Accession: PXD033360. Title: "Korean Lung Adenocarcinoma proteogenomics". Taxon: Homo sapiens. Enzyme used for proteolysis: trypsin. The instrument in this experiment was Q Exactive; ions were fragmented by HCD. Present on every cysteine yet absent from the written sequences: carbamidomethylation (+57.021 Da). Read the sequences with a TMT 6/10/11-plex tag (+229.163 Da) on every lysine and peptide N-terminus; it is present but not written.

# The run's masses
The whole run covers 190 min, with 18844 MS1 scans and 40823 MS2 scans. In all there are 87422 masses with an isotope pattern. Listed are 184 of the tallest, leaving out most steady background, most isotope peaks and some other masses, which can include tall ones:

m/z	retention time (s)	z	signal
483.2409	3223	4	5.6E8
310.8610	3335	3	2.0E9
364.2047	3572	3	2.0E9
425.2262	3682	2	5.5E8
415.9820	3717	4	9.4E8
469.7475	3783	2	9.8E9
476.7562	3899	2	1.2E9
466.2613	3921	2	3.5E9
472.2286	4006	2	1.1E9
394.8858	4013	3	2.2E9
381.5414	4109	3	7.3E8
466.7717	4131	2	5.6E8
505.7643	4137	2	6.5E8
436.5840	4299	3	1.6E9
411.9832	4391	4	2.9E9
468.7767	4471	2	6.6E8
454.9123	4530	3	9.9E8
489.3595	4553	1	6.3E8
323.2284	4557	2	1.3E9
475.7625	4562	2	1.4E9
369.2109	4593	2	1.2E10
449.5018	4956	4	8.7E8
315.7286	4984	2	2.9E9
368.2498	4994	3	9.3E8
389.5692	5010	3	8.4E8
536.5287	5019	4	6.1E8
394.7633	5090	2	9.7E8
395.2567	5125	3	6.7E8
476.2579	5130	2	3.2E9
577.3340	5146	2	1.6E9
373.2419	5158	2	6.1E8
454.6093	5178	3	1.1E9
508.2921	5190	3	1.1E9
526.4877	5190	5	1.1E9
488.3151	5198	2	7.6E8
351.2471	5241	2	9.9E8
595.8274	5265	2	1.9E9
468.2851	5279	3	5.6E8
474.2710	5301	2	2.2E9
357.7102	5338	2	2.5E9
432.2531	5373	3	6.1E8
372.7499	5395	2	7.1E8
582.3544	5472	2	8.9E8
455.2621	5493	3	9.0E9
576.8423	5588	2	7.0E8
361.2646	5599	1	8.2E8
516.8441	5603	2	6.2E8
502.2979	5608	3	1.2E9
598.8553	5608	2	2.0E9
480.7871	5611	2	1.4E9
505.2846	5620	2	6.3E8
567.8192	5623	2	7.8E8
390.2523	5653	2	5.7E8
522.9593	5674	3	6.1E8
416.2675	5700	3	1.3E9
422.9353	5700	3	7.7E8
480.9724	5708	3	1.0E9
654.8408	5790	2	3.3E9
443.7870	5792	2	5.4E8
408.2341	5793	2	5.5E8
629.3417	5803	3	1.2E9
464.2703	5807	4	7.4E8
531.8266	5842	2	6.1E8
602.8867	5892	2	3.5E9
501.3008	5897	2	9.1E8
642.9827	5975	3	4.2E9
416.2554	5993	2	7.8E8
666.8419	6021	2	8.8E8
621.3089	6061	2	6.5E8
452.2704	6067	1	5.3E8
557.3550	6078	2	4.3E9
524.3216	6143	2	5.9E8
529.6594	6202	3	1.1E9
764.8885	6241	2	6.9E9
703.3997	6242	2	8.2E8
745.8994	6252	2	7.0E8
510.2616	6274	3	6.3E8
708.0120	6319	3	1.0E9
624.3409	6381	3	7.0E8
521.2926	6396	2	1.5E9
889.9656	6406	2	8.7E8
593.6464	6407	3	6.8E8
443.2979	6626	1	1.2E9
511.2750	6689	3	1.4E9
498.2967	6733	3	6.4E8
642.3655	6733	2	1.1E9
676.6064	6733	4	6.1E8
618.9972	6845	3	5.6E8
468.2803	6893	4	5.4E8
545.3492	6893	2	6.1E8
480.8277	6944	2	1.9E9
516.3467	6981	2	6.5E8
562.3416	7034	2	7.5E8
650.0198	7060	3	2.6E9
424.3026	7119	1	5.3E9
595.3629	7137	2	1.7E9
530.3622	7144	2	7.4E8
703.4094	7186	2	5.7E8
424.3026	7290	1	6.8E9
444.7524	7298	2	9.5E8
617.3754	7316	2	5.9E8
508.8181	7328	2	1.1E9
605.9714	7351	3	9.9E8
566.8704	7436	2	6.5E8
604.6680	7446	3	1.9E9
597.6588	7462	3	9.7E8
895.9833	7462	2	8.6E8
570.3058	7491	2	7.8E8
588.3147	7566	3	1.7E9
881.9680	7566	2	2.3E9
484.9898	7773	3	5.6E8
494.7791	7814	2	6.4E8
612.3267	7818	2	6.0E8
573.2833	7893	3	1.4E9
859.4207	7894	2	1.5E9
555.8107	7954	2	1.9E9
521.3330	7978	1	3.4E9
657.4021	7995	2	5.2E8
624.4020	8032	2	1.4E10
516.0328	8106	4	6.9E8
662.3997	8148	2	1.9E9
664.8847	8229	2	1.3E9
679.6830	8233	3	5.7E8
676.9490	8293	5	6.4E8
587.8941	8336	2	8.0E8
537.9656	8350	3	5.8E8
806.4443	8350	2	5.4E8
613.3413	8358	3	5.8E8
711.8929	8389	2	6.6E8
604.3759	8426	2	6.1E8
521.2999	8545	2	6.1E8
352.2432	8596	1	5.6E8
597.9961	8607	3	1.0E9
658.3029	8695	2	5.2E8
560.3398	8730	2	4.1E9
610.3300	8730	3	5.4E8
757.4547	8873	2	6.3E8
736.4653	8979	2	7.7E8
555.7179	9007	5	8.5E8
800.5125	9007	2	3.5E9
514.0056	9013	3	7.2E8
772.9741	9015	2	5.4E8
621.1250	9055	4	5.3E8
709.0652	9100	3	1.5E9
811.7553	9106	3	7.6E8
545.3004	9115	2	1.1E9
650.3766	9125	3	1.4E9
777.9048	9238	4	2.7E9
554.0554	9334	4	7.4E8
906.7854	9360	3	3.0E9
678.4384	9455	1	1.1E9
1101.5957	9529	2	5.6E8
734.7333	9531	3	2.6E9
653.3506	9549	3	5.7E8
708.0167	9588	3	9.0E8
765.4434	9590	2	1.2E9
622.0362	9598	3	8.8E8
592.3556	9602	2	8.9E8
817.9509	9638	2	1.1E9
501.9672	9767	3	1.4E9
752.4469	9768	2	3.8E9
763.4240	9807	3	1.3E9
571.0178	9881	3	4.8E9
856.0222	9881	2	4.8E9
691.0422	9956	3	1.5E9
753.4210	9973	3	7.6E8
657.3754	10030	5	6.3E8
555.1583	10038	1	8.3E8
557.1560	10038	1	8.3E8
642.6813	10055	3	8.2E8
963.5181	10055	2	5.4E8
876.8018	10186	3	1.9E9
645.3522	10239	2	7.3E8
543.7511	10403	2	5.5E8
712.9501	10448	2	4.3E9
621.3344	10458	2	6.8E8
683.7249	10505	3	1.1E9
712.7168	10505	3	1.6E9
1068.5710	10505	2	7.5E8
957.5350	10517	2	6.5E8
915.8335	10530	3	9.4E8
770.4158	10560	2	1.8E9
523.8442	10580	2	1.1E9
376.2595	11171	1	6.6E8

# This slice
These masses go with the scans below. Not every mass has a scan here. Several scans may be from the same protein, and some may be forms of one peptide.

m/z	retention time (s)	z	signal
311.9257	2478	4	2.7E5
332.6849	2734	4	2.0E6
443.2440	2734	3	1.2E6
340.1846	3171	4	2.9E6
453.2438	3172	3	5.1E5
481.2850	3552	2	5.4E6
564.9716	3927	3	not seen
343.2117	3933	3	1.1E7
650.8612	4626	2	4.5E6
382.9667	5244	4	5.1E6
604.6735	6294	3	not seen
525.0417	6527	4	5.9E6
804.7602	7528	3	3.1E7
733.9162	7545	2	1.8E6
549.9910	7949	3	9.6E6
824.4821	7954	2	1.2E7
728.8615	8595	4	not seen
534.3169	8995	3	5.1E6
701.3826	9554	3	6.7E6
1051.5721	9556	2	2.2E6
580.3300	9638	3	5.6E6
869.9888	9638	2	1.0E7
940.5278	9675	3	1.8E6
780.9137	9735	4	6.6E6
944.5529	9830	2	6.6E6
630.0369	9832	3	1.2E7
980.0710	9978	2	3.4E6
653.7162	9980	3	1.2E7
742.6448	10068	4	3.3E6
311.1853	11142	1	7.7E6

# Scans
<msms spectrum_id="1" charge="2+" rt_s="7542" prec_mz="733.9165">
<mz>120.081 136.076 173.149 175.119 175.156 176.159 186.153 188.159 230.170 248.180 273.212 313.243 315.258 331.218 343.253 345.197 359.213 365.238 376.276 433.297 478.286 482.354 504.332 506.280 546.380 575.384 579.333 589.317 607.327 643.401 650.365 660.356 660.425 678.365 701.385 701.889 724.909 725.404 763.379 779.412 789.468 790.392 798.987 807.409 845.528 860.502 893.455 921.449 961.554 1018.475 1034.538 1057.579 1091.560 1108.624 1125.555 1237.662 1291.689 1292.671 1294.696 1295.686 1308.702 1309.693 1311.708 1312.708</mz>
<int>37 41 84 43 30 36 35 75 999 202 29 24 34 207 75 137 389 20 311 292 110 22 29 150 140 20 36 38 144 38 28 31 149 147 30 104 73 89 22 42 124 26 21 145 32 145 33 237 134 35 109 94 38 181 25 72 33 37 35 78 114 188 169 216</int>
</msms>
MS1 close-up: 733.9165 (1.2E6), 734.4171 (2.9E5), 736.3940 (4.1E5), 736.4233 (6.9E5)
Peptide candidates:
#1 EFTAQ[Deamidated]NLGK, almost certain
From: Eukaryotic translation initiation factor 3 subunit H (EIF3H, O15372)
Matched peaks: 120.08 = immonium F; 230.17 = intact tag; 331.22 = a1; 359.21 = b1; 376.28 = y1; 433.30 = y2; 478.29 = a2; 506.28 = b2; 546.38 = y3; 579.33 = a3; 589.32 = b3-H2O; 607.33 = b3; 643.40 = y4-NH3; 660.36 = b4-H2O; 660.43 = y4; 678.37 = b4; 724.91 = prec-H2O++; 725.40 = prec-NH3++; 779.41 = a5; 789.47 = y5; 807.41 = b5; 860.50 = y6; 893.46 = a6; 921.45 = b6; 961.55 = y7; 1034.54 = b7; 1091.56 = b8; 1108.62 = y8

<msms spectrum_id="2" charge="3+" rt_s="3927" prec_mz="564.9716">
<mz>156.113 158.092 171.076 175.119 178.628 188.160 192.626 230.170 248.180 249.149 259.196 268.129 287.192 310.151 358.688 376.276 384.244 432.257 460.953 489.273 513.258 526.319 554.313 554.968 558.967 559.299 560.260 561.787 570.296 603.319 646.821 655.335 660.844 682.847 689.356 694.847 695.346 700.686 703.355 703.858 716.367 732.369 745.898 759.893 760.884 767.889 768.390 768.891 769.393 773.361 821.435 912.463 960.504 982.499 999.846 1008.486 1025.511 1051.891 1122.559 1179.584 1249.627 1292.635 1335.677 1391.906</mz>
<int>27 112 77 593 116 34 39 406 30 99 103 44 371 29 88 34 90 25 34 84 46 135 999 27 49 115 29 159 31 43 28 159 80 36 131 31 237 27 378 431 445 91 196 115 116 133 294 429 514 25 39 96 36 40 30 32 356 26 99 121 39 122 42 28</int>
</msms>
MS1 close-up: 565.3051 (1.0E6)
Peptide candidates:
#1 GPP[Oxidation]GPP[Oxidation]GRP[Oxidation]GNSGIR, more likely than not
From: Collagen alpha-1(XII) chain (COL12A1, Q99715), if the peptide is right
Matched peaks: 158.09 = y1-NH3; 171.08 = int(P[Oxidation]G); 175.12 = y1; 230.17 = intact tag; 259.20 = a1; 268.13 = int(PP[Oxidation]G); 287.19 = b1; 358.69 = y7++; 384.24 = b2; 432.26 = y4; 489.27 = b8++; 513.26 = y10-NH3++; 526.32 = a4; 554.31 = b4; 558.97 = prec-H2O+++; 559.30 = prec-NH3+++; 561.79 = y11-NH3++; 570.30 = y11++; 603.32 = y6; 646.82 = y13-NH3++; 655.34 = y13++; 694.85 = b13-NH3++; 695.35 = y14-NH3++; 703.36 = b13++; 703.86 = y14++; 716.37 = y7; 759.89 = b14++; 821.44 = b7; 912.46 = y9-NH3; 960.50 = b8-NH3; 1025.51 = y10-NH3; 1122.56 = y11-NH3; 1179.58 = y12-NH3; 1292.64 = y13-NH3

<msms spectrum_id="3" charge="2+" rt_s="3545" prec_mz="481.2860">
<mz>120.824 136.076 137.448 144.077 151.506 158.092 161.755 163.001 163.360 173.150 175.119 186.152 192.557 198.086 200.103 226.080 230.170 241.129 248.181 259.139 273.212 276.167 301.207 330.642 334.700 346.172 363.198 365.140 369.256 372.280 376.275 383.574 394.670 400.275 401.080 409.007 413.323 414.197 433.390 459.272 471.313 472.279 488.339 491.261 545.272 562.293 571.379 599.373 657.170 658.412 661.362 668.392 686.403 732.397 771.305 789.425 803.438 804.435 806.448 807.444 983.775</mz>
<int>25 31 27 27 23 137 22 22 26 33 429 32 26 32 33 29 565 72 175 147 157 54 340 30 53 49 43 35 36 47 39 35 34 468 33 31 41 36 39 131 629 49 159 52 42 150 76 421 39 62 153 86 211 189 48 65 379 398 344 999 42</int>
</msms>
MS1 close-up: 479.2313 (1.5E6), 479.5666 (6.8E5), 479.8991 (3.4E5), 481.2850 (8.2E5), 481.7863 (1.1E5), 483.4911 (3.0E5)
Peptide candidates:
#1 AVAQSTR, almost certain
From: Triosephosphate isomerase (TPI1, P60174)
Matched peaks: 158.09 = y1-NH3; 175.12 = y1; 200.10 = int(AQ); 230.17 = intact tag; 259.14 = y2-NH3; 273.21 = a1; 276.17 = y2; 301.21 = b1; 346.17 = y3-NH3; 363.20 = y3; 372.28 = a2; 400.28 = b2; 471.31 = b3; 472.28 = prec-H2O++; 491.26 = y4; 545.27 = y5-NH3; 562.29 = y5; 571.38 = a4; 599.37 = b4; 658.41 = a5; 661.36 = y6; 668.39 = b5-H2O; 686.40 = b5

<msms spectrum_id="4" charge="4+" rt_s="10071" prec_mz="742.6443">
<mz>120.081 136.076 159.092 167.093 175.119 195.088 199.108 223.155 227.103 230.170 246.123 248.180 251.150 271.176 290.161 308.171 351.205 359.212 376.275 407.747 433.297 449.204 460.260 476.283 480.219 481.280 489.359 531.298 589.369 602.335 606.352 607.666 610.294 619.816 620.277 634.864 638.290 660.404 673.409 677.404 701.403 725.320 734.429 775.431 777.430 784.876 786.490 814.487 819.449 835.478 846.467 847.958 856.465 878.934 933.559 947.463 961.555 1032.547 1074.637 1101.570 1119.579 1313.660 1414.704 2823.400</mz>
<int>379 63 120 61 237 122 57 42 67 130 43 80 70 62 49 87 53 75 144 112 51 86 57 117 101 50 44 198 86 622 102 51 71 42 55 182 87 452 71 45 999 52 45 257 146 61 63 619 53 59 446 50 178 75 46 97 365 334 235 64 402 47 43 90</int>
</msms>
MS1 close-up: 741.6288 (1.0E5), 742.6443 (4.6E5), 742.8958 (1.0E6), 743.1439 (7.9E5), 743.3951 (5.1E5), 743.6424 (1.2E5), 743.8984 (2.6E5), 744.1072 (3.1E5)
Peptide candidates:
#1 ETAAVIFLHGLGDTGHSWADALSTIR, almost certain
From: Acyl-protein thioesterase 2 (LYPLA2, O95372)
Matched peaks: 120.08 = immonium F; 159.09 = immonium W; 167.09 = int(HG-CO); 175.12 = y1; 195.09 = int(HG); 223.16 = int(LH-CO); 230.17 = intact tag; 251.15 = int(LH); 271.18 = y2-NH3; 308.17 = int(LHG); 359.21 = b1; 460.26 = b2; 476.28 = y4; 531.30 = b3; 589.37 = y5; 602.34 = b4; 606.35 = b9++; 619.82 = y11-H2O++; 634.86 = b10++; 660.40 = y6; 673.41 = a5; 701.40 = b5; 775.43 = y7; 777.43 = b13++; 784.88 = y15-H2O++; 786.49 = a6; 814.49 = b6; 846.47 = y8; 856.47 = b15++; 878.93 = y17++; 933.56 = a7; 947.46 = y18++; 961.56 = b7; 1032.55 = y9; 1074.64 = b8; 1101.57 = y10-H2O; 1119.58 = y10; 1313.66 = y12; 1414.70 = y13

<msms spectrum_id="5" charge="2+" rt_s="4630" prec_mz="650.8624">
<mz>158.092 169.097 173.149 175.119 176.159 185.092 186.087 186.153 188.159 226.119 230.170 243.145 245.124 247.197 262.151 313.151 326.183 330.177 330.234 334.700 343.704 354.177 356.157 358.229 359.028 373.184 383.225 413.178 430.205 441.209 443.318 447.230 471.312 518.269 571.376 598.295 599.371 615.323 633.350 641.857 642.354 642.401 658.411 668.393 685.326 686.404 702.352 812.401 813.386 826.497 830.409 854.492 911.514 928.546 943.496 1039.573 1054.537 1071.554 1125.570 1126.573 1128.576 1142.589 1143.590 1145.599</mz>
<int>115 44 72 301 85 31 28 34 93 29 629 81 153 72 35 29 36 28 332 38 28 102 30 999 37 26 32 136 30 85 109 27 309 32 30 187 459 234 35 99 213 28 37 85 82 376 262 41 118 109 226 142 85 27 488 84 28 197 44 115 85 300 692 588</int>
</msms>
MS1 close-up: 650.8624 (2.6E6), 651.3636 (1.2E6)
Peptide candidates:
#1 QIQSPAGQSR, almost certain
From: Cathepsin G (CTSG, P08311)
Matched peaks: 158.09 = y1-NH3; 169.10 = int(PA); 175.12 = y1; 185.09 = int(SP); 186.09 = int(GQ); 226.12 = int(PAG); 230.17 = intact tag; 245.12 = y2-NH3; 262.15 = y2; 313.15 = int(QSP); 330.23 = a1; 354.18 = int(PAGQ); 358.23 = b1; 373.18 = y3-NH3; 430.21 = y4-NH3; 441.21 = int(PAGQS); 443.32 = a2; 447.23 = y4; 471.31 = b2; 518.27 = y5; 571.38 = a3; 598.30 = y6-NH3; 599.37 = b3; 615.32 = y6; 641.86 = prec-H2O++; 642.35 = prec-NH3++; 658.41 = a4; 668.39 = b4-H2O; 685.33 = y7-NH3; 686.40 = b4; 702.35 = y7; 812.40 = y8-H2O; 813.39 = y8-NH3; 826.50 = a6; 830.41 = y8; 854.49 = b6; 911.51 = b7; 943.50 = y9; 1039.57 = b8

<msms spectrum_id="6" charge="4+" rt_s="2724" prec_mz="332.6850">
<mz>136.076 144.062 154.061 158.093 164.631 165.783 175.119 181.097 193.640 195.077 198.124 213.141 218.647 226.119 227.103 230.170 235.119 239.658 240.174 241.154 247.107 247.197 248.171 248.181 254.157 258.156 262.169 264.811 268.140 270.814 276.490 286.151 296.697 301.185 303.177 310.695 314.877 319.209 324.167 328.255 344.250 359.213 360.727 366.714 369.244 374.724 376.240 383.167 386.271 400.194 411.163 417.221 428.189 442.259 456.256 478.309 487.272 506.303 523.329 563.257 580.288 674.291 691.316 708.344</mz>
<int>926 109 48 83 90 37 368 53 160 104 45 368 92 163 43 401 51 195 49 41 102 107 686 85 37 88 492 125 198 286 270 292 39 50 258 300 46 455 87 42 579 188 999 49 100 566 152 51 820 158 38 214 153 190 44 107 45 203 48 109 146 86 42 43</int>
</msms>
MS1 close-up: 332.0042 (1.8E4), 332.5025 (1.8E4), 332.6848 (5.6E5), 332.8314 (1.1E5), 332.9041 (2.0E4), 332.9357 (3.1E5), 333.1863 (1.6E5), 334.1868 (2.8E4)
Peptide candidates:
#1 RHPQYNQR, almost certain
From: Cathepsin G (CTSG, P08311)
Matched peaks: 136.08 = immonium Y; 158.09 = y1-NH3; 175.12 = y1; 193.64 = b1++; 198.12 = int(PQ-CO); 226.12 = int(PQ); 230.17 = intact tag; 235.12 = int(HP); 262.17 = b2++; 286.15 = y2-NH3; 303.18 = y2; 310.70 = b3++; 374.72 = b4++; 386.27 = b1; 400.19 = y3-NH3; 417.22 = y3; 456.26 = b5++; 506.30 = b2-NH3; 523.33 = b2; 563.26 = y4-NH3; 580.29 = y4; 691.32 = y5-NH3; 708.34 = y5

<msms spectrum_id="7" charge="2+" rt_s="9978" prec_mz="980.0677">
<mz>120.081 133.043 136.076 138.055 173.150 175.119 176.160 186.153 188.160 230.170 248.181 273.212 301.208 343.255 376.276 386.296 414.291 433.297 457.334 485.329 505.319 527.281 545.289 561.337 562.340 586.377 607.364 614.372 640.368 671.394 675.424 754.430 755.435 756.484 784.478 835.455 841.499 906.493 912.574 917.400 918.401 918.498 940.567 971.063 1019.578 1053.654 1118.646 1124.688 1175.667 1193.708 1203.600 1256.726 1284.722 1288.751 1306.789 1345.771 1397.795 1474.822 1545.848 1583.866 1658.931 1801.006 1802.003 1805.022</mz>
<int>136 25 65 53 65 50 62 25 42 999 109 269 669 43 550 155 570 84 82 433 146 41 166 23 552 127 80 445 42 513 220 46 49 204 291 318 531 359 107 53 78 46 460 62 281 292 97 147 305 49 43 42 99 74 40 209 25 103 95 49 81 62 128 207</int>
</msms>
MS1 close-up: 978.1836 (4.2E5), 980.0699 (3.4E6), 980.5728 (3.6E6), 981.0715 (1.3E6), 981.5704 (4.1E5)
Peptide candidates:
#1 ALAEGLGVIACIGEK, almost certain
From: Triosephosphate isomerase (TPI1, P60174)
Matched peaks: 133.04 = immonium C(cam); 230.17 = intact tag; 273.21 = a1; 301.21 = b1; 376.28 = y1; 386.30 = a2; 414.29 = b2; 457.33 = a3; 485.33 = b3; 505.32 = y2; 562.34 = y3; 586.38 = a4; 614.37 = b4; 671.39 = b5; 675.42 = y4; 756.48 = a6; 784.48 = b6; 835.46 = y5; 841.50 = b7; 906.49 = y6; 912.57 = a8; 940.57 = b8; 971.06 = prec-H2O++; 1019.58 = y7; 1053.65 = b9; 1118.65 = y8; 1124.69 = b10; 1175.67 = y9; 1256.73 = a11; 1284.72 = b11; 1288.75 = y10; 1345.77 = y11; 1397.80 = b12; 1474.82 = y12; 1545.85 = y13; 1583.87 = b14; 1658.93 = y14

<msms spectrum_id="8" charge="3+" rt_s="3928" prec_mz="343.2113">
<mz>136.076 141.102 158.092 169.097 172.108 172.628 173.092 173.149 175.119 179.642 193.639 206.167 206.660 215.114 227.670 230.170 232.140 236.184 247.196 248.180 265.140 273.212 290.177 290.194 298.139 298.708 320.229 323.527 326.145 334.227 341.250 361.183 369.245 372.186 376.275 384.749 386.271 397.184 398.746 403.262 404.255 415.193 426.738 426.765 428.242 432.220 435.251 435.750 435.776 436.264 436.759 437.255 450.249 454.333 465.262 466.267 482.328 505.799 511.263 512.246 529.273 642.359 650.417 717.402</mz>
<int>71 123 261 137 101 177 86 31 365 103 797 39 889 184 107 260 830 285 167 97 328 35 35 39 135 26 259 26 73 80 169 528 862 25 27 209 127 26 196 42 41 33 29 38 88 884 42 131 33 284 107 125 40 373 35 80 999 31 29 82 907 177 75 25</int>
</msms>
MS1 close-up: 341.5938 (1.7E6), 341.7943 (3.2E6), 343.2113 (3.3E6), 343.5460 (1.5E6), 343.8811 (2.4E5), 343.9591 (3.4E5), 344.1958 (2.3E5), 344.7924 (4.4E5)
Peptide candidates:
#1 RIPAEGR, almost certain
From: Glyoxylate reductase/hydroxypyruvate reductase (GRHPR, Q9UBQ7)
Matched peaks: 141.10 = int(PA-CO); 158.09 = y1-NH3; 169.10 = int(PA); 175.12 = y1; 193.64 = b1++; 215.11 = y2-NH3; 230.17 = intact tag; 232.14 = y2; 265.14 = y5++; 290.19 = b3-NH3++; 298.14 = int(PAE); 298.71 = b3++; 334.23 = b4++; 361.18 = y3; 386.27 = b1; 398.75 = b5++; 415.19 = y4-NH3; 432.22 = y4; 482.33 = b2-NH3; 511.26 = y5-H2O; 512.25 = y5-NH3; 529.27 = y5; 642.36 = y6; 650.42 = b4-NH3

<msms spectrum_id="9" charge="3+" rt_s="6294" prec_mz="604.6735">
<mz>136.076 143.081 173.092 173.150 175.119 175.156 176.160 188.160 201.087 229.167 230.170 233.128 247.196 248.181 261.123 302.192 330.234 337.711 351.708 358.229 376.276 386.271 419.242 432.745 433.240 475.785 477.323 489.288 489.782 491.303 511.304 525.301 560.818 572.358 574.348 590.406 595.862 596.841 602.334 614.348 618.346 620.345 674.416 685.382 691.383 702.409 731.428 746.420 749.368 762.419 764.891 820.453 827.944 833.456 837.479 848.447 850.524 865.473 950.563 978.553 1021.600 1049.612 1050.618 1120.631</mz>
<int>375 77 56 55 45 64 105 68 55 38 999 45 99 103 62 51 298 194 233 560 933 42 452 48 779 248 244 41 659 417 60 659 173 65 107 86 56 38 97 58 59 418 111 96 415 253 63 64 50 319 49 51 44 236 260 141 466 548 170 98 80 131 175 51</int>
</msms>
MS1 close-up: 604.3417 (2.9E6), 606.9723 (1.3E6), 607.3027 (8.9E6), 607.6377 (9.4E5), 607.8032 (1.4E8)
Peptide candidates:
#1 RASSAYLAAAEDK at M+1, almost certain
From: TBC1 domain family member 2A (TBC1D2, Q9BYX2)
Matched peaks: 136.08 = immonium Y; 143.08 = int(AA); 173.09 = int(AE-CO); 201.09 = int(AE); 230.17 = intact tag; 351.71 = b5++; 376.28 = y1; 386.27 = b1; 433.24 = b6++; 489.78 = b7++; 491.30 = y2; 525.30 = b8++; 560.82 = b9++; 602.33 = y3-H2O; 614.35 = b4-NH3; 620.35 = y3; 674.42 = a5; 685.38 = b5-NH3; 691.38 = y4; 702.41 = b5; 762.42 = y5; 833.46 = y6; 837.48 = a6; 848.45 = b6-NH3; 865.47 = b6; 950.56 = a7; 978.55 = b7; 1120.63 = b9

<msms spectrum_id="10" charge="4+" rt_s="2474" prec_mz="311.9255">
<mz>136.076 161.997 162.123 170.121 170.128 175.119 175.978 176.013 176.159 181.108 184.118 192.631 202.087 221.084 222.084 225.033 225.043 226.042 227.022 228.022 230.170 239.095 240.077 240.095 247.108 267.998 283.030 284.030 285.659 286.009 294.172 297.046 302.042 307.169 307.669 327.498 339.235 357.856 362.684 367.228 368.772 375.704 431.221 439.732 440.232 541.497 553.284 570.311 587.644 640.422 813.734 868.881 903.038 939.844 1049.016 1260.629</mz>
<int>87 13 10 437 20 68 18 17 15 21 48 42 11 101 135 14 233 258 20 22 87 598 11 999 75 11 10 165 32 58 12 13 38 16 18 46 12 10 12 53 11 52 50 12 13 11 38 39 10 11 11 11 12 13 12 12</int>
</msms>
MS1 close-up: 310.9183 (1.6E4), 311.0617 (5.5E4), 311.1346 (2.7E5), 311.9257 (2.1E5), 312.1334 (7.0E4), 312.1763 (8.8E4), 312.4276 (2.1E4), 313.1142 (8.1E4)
Peptide candidates:
#1 HQYQQRR, highly likely
From: Eukaryotic translation initiation factor 3 subunit H (EIF3H, O15372)
Matched peaks: 136.08 = immonium Y; 175.12 = y1; 184.12 = b1++; 230.17 = intact tag; 285.66 = y4-NH3++; 294.17 = y4++; 307.67 = prec-NH3++++; 339.24 = a1; 367.23 = b1; 375.70 = y5++; 431.22 = y6-NH3++; 439.73 = y6++; 440.23 = y6++ 13C; 570.31 = y4-NH3

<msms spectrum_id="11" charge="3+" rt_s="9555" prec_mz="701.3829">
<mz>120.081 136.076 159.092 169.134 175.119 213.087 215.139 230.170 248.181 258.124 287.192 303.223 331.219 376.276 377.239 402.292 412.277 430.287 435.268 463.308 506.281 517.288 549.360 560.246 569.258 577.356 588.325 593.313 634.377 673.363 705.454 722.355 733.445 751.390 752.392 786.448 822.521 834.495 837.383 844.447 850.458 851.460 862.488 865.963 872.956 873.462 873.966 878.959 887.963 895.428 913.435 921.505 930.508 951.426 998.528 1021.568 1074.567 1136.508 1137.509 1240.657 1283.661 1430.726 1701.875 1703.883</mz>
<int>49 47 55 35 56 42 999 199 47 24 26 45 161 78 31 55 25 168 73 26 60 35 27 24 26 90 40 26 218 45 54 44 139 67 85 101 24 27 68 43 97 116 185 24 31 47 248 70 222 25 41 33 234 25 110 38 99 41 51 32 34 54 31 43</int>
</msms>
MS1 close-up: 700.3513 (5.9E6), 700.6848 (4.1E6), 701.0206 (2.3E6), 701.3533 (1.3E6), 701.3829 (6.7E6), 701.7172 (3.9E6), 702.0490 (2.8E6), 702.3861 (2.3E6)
Peptide candidates:
#1 TVFGVEPDLTREGGSIPV, almost certain
From: Cytosolic non-specific dipeptidase (CNDP2, Q96KP4)
Matched peaks: 120.08 = immonium F; 213.09 = int(PD); 215.14 = y2; 230.17 = intact tag; 303.22 = a1; 331.22 = b1; 402.29 = a2; 412.28 = b2-H2O; 430.29 = b2; 506.28 = y10-NH3++; 549.36 = a3; 577.36 = b3; 634.38 = b4; 705.45 = a5; 733.45 = b5; 834.50 = a6; 844.45 = b14++; 862.49 = b6; 878.96 = b15-H2O++; 887.96 = b15++; 1074.57 = b8; 1240.66 = y12

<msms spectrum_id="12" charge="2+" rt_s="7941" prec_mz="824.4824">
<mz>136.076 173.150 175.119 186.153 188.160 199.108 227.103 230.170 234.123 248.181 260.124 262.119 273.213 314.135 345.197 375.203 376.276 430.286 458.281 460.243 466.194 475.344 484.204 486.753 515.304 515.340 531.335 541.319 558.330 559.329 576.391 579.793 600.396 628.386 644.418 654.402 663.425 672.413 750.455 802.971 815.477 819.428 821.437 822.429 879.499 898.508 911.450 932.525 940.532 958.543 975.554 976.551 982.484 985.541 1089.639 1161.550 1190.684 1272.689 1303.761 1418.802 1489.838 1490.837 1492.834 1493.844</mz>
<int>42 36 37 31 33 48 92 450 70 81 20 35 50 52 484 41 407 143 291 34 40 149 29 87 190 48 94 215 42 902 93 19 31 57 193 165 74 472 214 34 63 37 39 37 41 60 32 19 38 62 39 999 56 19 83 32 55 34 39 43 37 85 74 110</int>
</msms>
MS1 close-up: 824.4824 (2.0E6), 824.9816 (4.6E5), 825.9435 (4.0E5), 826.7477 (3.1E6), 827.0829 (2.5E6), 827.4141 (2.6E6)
Peptide candidates:
#1 DLTIPESSTVK, almost certain
From: Cytokine-like nuclear factor N-PAC (GLYR1, Q49A26)
Matched peaks: 199.11 = int(PE-CO); 227.10 = int(PE); 230.17 = intact tag; 314.14 = int(PES); 345.20 = b1; 376.28 = y1; 430.29 = a2; 458.28 = b2; 475.34 = y2; 531.34 = a3; 541.32 = b3-H2O; 559.33 = b3; 576.39 = y3; 644.42 = a4; 654.40 = b4-H2O; 663.43 = y4; 672.41 = b4; 750.46 = y5; 815.48 = prec-H2O++; 879.50 = y6; 898.51 = b6; 958.54 = y7-H2O; 976.55 = y7; 985.54 = b7; 1089.64 = y8; 1190.68 = y9; 1272.69 = b10; 1303.76 = y10

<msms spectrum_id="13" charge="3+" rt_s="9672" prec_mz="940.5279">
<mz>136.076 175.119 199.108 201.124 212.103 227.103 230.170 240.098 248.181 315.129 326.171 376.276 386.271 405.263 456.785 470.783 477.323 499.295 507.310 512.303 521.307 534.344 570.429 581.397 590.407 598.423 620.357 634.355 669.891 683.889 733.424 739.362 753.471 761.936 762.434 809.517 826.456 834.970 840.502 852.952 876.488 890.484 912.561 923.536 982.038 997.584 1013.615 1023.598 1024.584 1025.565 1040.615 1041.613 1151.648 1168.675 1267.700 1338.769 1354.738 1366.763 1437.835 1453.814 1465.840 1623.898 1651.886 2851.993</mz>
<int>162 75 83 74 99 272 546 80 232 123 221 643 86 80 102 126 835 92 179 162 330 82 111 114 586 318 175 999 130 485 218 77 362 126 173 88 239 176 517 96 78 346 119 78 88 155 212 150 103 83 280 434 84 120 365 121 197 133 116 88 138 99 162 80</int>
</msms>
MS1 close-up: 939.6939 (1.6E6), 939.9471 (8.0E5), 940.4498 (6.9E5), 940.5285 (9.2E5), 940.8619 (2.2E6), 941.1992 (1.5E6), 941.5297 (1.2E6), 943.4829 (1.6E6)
Peptide candidates:
#1 RLVPNMTPEVVGEQVTSYLTK, almost certain
From: Cytosolic non-specific dipeptidase (CNDP2, Q96KP4)
Matched peaks: 136.08 = immonium Y; 199.11 = int(TP); 201.12 = int(VT); 212.10 = int(PN); 227.10 = int(PE); 230.17 = intact tag; 315.13 = int(GEQ); 326.17 = int(PEV); 376.28 = y1; 386.27 = b1; 405.26 = b5++; 470.78 = b6++; 477.32 = y2; 512.30 = b7-H2O++; 521.31 = b7++; 570.43 = a3; 581.40 = b3-NH3; 590.41 = y3; 598.42 = b3; 634.36 = b9++; 683.89 = b10++; 733.42 = b11++; 753.47 = y4; 761.94 = b12++; 762.43 = b12++ 13C; 809.52 = b5; 826.46 = b13++; 840.50 = y5; 890.48 = b14++; 923.54 = b6-NH3; 982.04 = b16-NH3++; 1013.62 = a7; 1023.60 = b7-H2O; 1024.58 = b7-NH3; 1040.62 = y7; 1041.61 = b7; 1151.65 = y8-NH3; 1168.68 = y8; 1267.70 = b9; 1338.77 = a10; 1354.74 = y10; 1366.76 = b10; 1437.84 = a11; 1453.81 = y11; 1465.84 = b11

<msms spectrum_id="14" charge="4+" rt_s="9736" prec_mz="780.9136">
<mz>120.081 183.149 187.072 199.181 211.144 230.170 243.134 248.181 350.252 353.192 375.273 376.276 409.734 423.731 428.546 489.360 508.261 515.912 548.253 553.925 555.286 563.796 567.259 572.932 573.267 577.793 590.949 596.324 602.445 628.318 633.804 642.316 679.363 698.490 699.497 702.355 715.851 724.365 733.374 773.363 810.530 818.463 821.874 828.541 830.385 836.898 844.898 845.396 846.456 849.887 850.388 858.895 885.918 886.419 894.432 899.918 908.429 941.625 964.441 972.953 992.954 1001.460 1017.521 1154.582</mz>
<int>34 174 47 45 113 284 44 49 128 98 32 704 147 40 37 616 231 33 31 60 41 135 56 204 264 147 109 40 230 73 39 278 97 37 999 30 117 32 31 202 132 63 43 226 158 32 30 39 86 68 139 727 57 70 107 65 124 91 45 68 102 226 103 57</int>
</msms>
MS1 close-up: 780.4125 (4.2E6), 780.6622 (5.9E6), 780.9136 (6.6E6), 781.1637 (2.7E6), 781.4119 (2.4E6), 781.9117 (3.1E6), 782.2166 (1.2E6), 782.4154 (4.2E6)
Peptide candidates:
#1 YDAM[Oxidation]ALGNHEFDNGVEGLIEPLLK at M+1, more likely than not
#2 YDAM[Oxidation]ALGNHEFDN[Deamidated]GVEGLIEPLLK, less likely
From: 5'-nucleotidase (NT5E, P21589)
Matched peaks (top candidate): 120.08 = immonium F; 230.17 = intact tag; 350.25 = y4++; 376.28 = y1; 489.36 = y2; 508.26 = b2; 602.45 = y3; 699.50 = y4; 733.37 = b5-CH4SO; 810.53 = y5-H2O; 828.54 = y5; 846.46 = b6-CH4SO; 941.63 = y6; 1017.52 = b8-CH4SO; 1154.58 = b9-CH4SO

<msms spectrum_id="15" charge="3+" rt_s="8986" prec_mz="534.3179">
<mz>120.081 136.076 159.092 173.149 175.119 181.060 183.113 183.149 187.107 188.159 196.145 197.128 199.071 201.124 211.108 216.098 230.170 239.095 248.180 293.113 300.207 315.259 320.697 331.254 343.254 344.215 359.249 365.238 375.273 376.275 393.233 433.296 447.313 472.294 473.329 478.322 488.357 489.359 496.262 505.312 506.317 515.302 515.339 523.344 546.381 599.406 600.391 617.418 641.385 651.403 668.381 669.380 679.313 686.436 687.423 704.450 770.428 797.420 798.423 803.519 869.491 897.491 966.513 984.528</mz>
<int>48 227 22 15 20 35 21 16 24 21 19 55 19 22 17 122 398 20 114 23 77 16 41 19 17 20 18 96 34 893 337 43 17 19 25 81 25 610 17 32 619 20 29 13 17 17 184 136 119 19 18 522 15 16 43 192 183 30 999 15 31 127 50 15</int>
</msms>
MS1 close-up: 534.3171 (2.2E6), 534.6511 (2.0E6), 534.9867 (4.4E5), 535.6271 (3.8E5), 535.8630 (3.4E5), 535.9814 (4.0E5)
Peptide candidates:
#1 YLYEVSQLK, almost certain
From: Cytosolic non-specific dipeptidase (CNDP2, Q96KP4)
Matched peaks: 136.08 = immonium Y; 187.11 = int(VS); 216.10 = int(SQ); 230.17 = intact tag; 293.11 = int(YE); 344.22 = y4-NH3++; 359.25 = y1-NH3; 365.24 = a1; 376.28 = y1; 393.23 = b1; 478.32 = a2; 489.36 = y2; 506.32 = b2; 599.41 = y3-H2O; 600.39 = y3-NH3; 617.42 = y3; 641.39 = a3; 669.38 = b3; 686.44 = y4-H2O; 687.42 = y4-NH3; 704.45 = y4; 770.43 = a4; 798.42 = b4; 803.52 = y5; 869.49 = a5; 897.49 = b5; 966.51 = b6-H2O; 984.53 = b6

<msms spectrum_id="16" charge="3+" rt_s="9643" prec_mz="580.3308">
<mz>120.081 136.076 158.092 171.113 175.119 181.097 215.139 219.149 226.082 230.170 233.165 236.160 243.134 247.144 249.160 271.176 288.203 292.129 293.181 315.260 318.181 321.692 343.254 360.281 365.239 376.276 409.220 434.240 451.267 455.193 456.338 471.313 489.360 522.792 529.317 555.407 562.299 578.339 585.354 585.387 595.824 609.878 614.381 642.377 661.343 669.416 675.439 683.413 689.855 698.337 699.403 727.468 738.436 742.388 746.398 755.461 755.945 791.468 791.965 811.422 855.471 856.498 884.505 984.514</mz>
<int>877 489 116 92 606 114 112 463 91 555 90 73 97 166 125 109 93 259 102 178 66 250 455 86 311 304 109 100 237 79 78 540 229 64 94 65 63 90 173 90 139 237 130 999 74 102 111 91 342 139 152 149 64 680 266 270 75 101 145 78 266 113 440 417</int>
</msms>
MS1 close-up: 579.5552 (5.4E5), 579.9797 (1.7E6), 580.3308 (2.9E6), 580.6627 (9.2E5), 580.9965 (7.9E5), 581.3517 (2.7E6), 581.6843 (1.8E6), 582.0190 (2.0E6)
Peptide candidates:
#1 LQNGLEIYQYLR, highly likely
From: TBC1 domain family member 2A (TBC1D2, Q9BYX2)
Matched peaks: 136.08 = immonium Y; 158.09 = y1-NH3; 171.11 = int(GL); 175.12 = y1; 215.14 = int(LE-CO); 230.17 = intact tag; 243.13 = int(LE); 271.18 = y2-NH3; 288.20 = y2; 292.13 = int(YQ); 315.26 = a1; 343.25 = b1; 434.24 = y3-NH3; 451.27 = y3; 455.19 = int(YQY); 471.31 = b2; 562.30 = y4-NH3; 585.35 = b3; 614.38 = a4; 642.38 = b4; 689.86 = y11-H2O++; 727.47 = a5; 738.44 = b5-NH3; 742.39 = y5; 755.46 = b5; 855.47 = y6; 884.51 = b6; 984.51 = y7

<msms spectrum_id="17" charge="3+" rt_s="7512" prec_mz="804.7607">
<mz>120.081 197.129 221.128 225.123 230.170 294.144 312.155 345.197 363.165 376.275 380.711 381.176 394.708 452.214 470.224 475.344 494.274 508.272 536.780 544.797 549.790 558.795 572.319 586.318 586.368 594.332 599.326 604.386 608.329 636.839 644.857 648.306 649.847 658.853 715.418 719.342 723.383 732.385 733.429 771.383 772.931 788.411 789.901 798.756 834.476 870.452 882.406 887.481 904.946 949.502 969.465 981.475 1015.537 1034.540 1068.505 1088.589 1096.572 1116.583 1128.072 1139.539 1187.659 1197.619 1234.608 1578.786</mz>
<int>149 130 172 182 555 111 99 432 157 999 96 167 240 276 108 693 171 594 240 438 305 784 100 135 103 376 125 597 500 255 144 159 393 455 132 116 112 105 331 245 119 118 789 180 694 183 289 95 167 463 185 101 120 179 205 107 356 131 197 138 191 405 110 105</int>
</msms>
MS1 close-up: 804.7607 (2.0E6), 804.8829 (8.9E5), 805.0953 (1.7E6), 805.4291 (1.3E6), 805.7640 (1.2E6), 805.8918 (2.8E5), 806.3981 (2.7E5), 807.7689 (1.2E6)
Peptide candidates:
#1 DTRGEVQTVTFDTEEVK, almost certain
From: Collagen alpha-1(XII) chain (COL12A1, Q99715)
Matched peaks: 120.08 = immonium F; 230.17 = intact tag; 345.20 = b1; 376.28 = y1; 394.71 = b5++; 475.34 = y2; 508.27 = b7++; 549.79 = b8-H2O++; 558.80 = b8++; 599.33 = b9-H2O++; 604.39 = y3; 608.33 = b9++; 649.85 = b10-H2O++; 658.85 = b10++; 715.42 = y4-H2O; 723.38 = b11-H2O++; 732.39 = b11++; 733.43 = y4; 771.38 = b5-NH3; 788.41 = b5; 789.90 = b12++; 798.76 = prec-H2O+++; 834.48 = y5; 870.45 = b6-NH3; 887.48 = b6; 904.95 = b14++; 949.50 = y6; 969.47 = b15++; 1015.54 = b7; 1034.54 = y16++; 1088.59 = a8; 1096.57 = y7; 1116.58 = b8; 1197.62 = y8; 1578.79 = b12

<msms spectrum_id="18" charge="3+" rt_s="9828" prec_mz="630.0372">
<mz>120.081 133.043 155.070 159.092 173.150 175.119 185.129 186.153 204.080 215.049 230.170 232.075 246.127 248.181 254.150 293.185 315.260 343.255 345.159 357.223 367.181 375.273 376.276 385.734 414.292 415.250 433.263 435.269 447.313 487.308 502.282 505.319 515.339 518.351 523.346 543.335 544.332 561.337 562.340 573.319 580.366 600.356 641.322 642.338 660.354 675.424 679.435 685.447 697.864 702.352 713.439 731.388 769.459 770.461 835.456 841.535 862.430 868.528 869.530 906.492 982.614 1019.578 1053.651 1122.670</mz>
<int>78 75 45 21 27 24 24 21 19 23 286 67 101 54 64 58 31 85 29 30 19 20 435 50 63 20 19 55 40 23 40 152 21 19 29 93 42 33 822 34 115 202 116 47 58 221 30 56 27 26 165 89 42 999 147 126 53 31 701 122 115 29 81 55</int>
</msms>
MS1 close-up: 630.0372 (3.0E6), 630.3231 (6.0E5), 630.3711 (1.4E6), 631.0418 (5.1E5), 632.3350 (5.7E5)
Compared with scan 7, this peptide measures about 71.03 Da lighter. Shared peaks include that scan's y1, y2, y3, y4, y5, y6 and y7. Moved by the same mass: that scan's b2 to 343.26 (b1 here), b3 to 414.29 (b2 here), b4 to 543.34 (b3 here), b5 to 600.36 (b4 here), b6 to 713.44 (b5 here).
Peptide candidates:
#1 LAEGLGVIACIGEK, almost certain
From: Triosephosphate isomerase (TPI1, P60174)
Matched peaks: 133.04 = immonium C(cam); 185.13 = int(IA); 204.08 = int(AC-CO); 230.17 = intact tag; 232.08 = int(AC); 315.26 = a1; 343.26 = b1; 345.16 = int(IAC); 376.28 = y1; 414.29 = b2; 487.31 = y2-H2O; 505.32 = y2; 515.34 = a3; 543.34 = b3; 544.33 = y3-H2O; 562.34 = y3; 600.36 = b4; 675.42 = y4; 685.45 = a5; 713.44 = b5; 770.46 = b6; 835.46 = y5; 841.54 = a7; 869.53 = b7; 906.49 = y6; 982.61 = b8; 1019.58 = y7; 1053.65 = b9

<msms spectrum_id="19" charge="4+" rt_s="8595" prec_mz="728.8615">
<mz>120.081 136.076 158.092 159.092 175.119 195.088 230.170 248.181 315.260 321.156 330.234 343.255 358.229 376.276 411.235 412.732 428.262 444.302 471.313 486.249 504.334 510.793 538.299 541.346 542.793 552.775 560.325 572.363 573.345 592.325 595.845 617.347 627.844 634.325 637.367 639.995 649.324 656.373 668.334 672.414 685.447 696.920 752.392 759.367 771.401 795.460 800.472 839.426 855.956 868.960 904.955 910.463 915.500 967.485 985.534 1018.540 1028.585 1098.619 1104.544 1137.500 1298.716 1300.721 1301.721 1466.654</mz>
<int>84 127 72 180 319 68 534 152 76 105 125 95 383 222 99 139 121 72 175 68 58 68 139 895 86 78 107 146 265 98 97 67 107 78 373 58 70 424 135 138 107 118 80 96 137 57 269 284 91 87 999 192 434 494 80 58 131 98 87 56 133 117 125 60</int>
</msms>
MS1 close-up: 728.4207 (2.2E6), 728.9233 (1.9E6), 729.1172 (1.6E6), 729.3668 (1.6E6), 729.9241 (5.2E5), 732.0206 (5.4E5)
Peptide candidates:
#1 ITEVTSEGFRGTWDHGASDVSLYR, almost certain
From: Collagen alpha-1(XII) chain (COL12A1, Q99715)
Matched peaks: 120.08 = immonium F; 136.08 = immonium Y; 158.09 = y1-NH3; 159.09 = immonium W; 175.12 = y1; 195.09 = int(HG); 230.17 = intact tag; 315.26 = a1; 321.16 = y2-NH3; 343.26 = b1; 444.30 = b2; 538.30 = y4; 552.78 = y10++; 573.35 = b3; 637.37 = y5; 649.32 = b15+++; 668.33 = b16+++; 672.41 = b4; 752.39 = y6; 759.37 = b19+++; 839.43 = y7; 904.96 = b14++; 910.46 = y8; 967.49 = y9; 1104.54 = y10

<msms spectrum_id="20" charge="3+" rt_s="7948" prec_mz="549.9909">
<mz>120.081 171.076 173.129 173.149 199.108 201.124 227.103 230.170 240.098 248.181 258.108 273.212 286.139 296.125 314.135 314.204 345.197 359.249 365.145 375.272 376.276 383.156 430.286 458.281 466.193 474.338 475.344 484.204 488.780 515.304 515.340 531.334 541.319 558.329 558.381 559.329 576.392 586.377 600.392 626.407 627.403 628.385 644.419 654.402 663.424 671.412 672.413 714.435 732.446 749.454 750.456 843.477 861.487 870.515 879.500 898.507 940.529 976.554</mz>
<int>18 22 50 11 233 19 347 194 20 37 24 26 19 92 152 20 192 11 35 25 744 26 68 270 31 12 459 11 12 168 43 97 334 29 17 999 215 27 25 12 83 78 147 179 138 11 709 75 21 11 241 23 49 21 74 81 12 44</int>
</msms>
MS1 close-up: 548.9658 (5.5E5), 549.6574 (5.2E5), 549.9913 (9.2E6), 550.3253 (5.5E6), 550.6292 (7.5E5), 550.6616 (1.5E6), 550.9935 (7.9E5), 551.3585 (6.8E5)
Same neutral mass as scan 12, in a different charge state and at about the same time. Shared peaks include that scan's b6, y1, y2, y3, y4, y5, y6 and y7.
Peptide candidates:
#1 DLTIPESSTVK, almost certain
From: Cytokine-like nuclear factor N-PAC (GLYR1, Q49A26)
Matched peaks: 173.13 = int(TV-CO); 199.11 = int(PE-CO); 201.12 = int(TV); 227.10 = int(PE); 230.17 = intact tag; 296.13 = int(PES-H2O); 314.14 = int(PES); 345.20 = b1; 359.25 = y1-NH3; 376.28 = y1; 430.29 = a2; 458.28 = b2; 475.34 = y2; 488.78 = y7++; 531.33 = a3; 541.32 = b3-H2O; 558.38 = y3-H2O; 559.33 = b3; 576.39 = y3; 644.42 = a4; 654.40 = b4-H2O; 663.42 = y4; 672.41 = b4; 732.45 = y5-H2O; 750.46 = y5; 861.49 = y6-H2O; 870.52 = a6; 879.50 = y6; 898.51 = b6; 976.55 = y7

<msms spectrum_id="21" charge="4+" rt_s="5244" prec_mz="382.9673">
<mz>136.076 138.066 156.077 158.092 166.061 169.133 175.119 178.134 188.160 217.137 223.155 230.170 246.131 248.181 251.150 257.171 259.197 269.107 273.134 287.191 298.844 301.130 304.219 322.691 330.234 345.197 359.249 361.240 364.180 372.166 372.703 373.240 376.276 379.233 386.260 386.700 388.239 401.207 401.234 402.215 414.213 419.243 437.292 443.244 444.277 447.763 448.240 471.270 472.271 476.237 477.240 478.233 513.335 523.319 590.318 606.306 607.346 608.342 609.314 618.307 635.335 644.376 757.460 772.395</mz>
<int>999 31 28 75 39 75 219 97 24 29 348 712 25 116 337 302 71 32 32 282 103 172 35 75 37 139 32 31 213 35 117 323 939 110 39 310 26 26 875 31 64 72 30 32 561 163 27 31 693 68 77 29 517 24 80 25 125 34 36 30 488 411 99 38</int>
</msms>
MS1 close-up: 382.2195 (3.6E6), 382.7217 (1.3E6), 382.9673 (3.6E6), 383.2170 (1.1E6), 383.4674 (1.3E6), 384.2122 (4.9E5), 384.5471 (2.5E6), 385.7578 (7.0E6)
Peptide candidates:
#1 GNAYHLMHK, almost certain
From: Deubiquitinase DESI2 (DESI2, Q9BSY9)
Matched peaks: 136.08 = immonium Y; 223.16 = int(HL-CO); 230.17 = intact tag; 251.15 = int(HL); 257.17 = y2++; 259.20 = a1; 269.11 = int(MH); 273.13 = int(YH-CO); 287.19 = b1; 298.84 = y5+++; 301.13 = int(YH); 322.69 = y3++; 359.25 = y1-NH3; 372.17 = int(AYH); 373.24 = a2; 376.28 = y1; 379.23 = y4++; 386.70 = b5++; 401.23 = b2; 414.21 = int(YHL); 443.24 = b6++; 444.28 = a3; 447.76 = y5++; 472.27 = b3; 513.34 = y2; 618.31 = b4-NH3; 635.34 = b4; 644.38 = y3; 757.46 = y4; 772.40 = b5

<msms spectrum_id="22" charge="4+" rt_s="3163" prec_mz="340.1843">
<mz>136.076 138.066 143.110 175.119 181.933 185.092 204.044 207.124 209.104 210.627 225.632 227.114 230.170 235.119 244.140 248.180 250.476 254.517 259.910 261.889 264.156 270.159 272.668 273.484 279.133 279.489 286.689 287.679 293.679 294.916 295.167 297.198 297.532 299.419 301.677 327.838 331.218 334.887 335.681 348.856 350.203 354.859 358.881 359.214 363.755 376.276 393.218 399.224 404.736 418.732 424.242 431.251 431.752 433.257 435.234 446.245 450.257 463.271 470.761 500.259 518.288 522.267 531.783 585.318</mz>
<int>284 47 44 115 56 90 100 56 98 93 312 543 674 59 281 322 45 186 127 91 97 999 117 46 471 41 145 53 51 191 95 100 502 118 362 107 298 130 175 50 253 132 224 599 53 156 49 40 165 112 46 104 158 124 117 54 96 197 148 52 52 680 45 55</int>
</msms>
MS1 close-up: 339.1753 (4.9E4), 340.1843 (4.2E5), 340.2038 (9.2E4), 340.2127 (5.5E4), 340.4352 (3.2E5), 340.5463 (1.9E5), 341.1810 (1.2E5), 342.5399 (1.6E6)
Peptide candidates:
#1 ESRPHSRPY, almost certain
From: Cathepsin G (CTSG, P08311)
Matched peaks: 136.08 = immonium Y; 230.17 = intact tag; 279.13 = y2; 279.49 = b5+++; 301.68 = b3++; 331.22 = a1; 335.68 = prec-H2O++++; 350.20 = b4++; 359.21 = b1; 418.73 = b5++; 435.23 = y3; 446.25 = b2; 500.26 = y8++; 522.27 = y4; 531.78 = b7-NH3++; 585.32 = b3-NH3

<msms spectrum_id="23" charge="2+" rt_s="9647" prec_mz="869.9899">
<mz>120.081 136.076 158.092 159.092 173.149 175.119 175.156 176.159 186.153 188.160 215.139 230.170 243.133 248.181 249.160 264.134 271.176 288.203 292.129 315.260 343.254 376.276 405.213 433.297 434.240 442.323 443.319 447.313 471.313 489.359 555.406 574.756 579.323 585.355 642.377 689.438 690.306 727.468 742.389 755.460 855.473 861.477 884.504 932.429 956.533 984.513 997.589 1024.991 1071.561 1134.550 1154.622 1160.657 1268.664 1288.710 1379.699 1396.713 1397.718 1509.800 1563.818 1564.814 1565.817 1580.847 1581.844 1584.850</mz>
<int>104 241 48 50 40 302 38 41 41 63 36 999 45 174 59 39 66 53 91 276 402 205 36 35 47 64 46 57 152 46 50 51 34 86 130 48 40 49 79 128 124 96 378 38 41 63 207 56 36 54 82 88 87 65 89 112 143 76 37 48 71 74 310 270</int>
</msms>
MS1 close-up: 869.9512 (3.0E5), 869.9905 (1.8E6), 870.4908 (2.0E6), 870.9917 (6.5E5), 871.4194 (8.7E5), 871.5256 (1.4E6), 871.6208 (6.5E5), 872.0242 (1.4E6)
Same neutral mass as scan 16, in a different charge state and at about the same time. The peaks in common include scan 16's b4, b5, b6, y1, y2, y5, y6 and y7.
Peptide candidates:
#1 LQNGLEIYQYLR, almost certain
From: TBC1 domain family member 2A (TBC1D2, Q9BYX2)
Matched peaks: 136.08 = immonium Y; 158.09 = y1-NH3; 175.12 = y1; 215.14 = int(LE-CO); 230.17 = intact tag; 243.13 = int(LE); 264.13 = int(YQ-CO); 271.18 = y2-NH3; 288.20 = y2; 292.13 = int(YQ); 315.26 = a1; 343.25 = b1; 405.21 = int(IYQ); 434.24 = y3-NH3; 443.32 = a2; 471.31 = b2; 579.32 = y4; 585.36 = b3; 642.38 = b4; 727.47 = a5; 742.39 = y5; 755.46 = b5; 855.47 = y6; 861.48 = prec-NH3++; 884.50 = b6; 984.51 = y7; 997.59 = b7; 1154.62 = y9; 1160.66 = b8; 1268.66 = y10; 1288.71 = b9; 1379.70 = y11-NH3; 1396.71 = y11; 1397.72 = y11 13C

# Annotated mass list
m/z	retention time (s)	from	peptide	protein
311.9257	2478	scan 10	HQYQQRR	EIF3H
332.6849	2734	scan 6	RHPQYNQR	CTSG
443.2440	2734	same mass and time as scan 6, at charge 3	RHPQYNQR	CTSG
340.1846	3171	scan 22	ESRPHSRPY	CTSG
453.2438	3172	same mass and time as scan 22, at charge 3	ESRPHSRPY	CTSG
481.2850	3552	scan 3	AVAQSTR	TPI1
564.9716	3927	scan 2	GPP[Oxidation]GPP[Oxidation]GRP[Oxidation]GNSGIR (uncertain)	COL12A1, if the peptide is right
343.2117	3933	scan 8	RIPAEGR	GRHPR
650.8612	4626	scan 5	QIQSPAGQSR	CTSG
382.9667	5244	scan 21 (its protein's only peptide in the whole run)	GNAYHLMHK	DESI2 (rests on one peptide)
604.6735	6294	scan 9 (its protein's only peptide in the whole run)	RASSAYLAAAEDK at M+1	TBC1D2 (rests on one peptide)
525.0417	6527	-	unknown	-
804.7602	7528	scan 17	DTRGEVQTVTFDTEEVK	COL12A1
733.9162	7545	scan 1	EFTAQ[Deamidated]NLGK	EIF3H
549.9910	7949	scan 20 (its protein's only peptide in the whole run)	DLTIPESSTVK	GLYR1 (rests on one peptide)
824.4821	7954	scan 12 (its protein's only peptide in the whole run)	DLTIPESSTVK	GLYR1 (rests on one peptide)
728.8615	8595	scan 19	ITEVTSEGFRGTWDHGASDVSLYR	COL12A1
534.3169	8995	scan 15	YLYEVSQLK	CNDP2
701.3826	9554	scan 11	TVFGVEPDLTREGGSIPV	CNDP2
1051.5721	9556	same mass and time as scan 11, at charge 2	TVFGVEPDLTREGGSIPV	CNDP2
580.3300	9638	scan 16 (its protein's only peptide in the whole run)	LQNGLEIYQYLR	TBC1D2 (rests on one peptide)
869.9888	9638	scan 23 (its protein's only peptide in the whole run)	LQNGLEIYQYLR	TBC1D2 (rests on one peptide)
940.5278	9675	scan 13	RLVPNMTPEVVGEQVTSYLTK	CNDP2
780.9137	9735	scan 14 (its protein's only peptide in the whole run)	YDAM[Oxidation]ALGNHEFDNGVEGLIEPLLK at M+1 (uncertain)	NT5E (rests on one peptide)
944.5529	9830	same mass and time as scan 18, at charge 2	LAEGLGVIACIGEK	TPI1
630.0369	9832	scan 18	LAEGLGVIACIGEK	TPI1
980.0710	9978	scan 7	ALAEGLGVIACIGEK	TPI1
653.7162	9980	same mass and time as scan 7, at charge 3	ALAEGLGVIACIGEK	TPI1
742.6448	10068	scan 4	ETAAVIFLHGLGDTGHSWADALSTIR	LYPLA2
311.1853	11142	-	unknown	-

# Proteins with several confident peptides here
- Scans 1 and 10: 2 peptides of Eukaryotic translation initiation factor 3 subunit H (EIF3H, O15372). These scans cover residues 275-281 and 332-340 of its 352 residues.
- Scans 3, 7 and 18: 3 peptides of Triosephosphate isomerase (TPI1, P60174). These scans cover residues 117-131 and 200-206 of its 249 residues.
- Scans 5, 6 and 22: 3 peptides of Cathepsin G (CTSG, P08311). These scans cover residues 26-34, 39-48 and 96-103 of its 255 residues.
- Scans 9, 16 and 23: 2 peptides of TBC1 domain family member 2A (TBC1D2, Q9BYX2). These scans cover residues 344-356 and 839-850 of its 928 residues.
- Scans 11, 13 and 15: 3 peptides of Cytosolic non-specific dipeptidase (CNDP2, Q96KP4). These scans cover residues 343-363, 403-420 and 466-474 of its 475 residues.
- Scans 17 and 19: 2 peptides of Collagen alpha-1(XII) chain (COL12A1, Q99715). These scans cover residues 1663-1686 and 2625-2641 of its 3063 residues. Scan 2 may belong here too.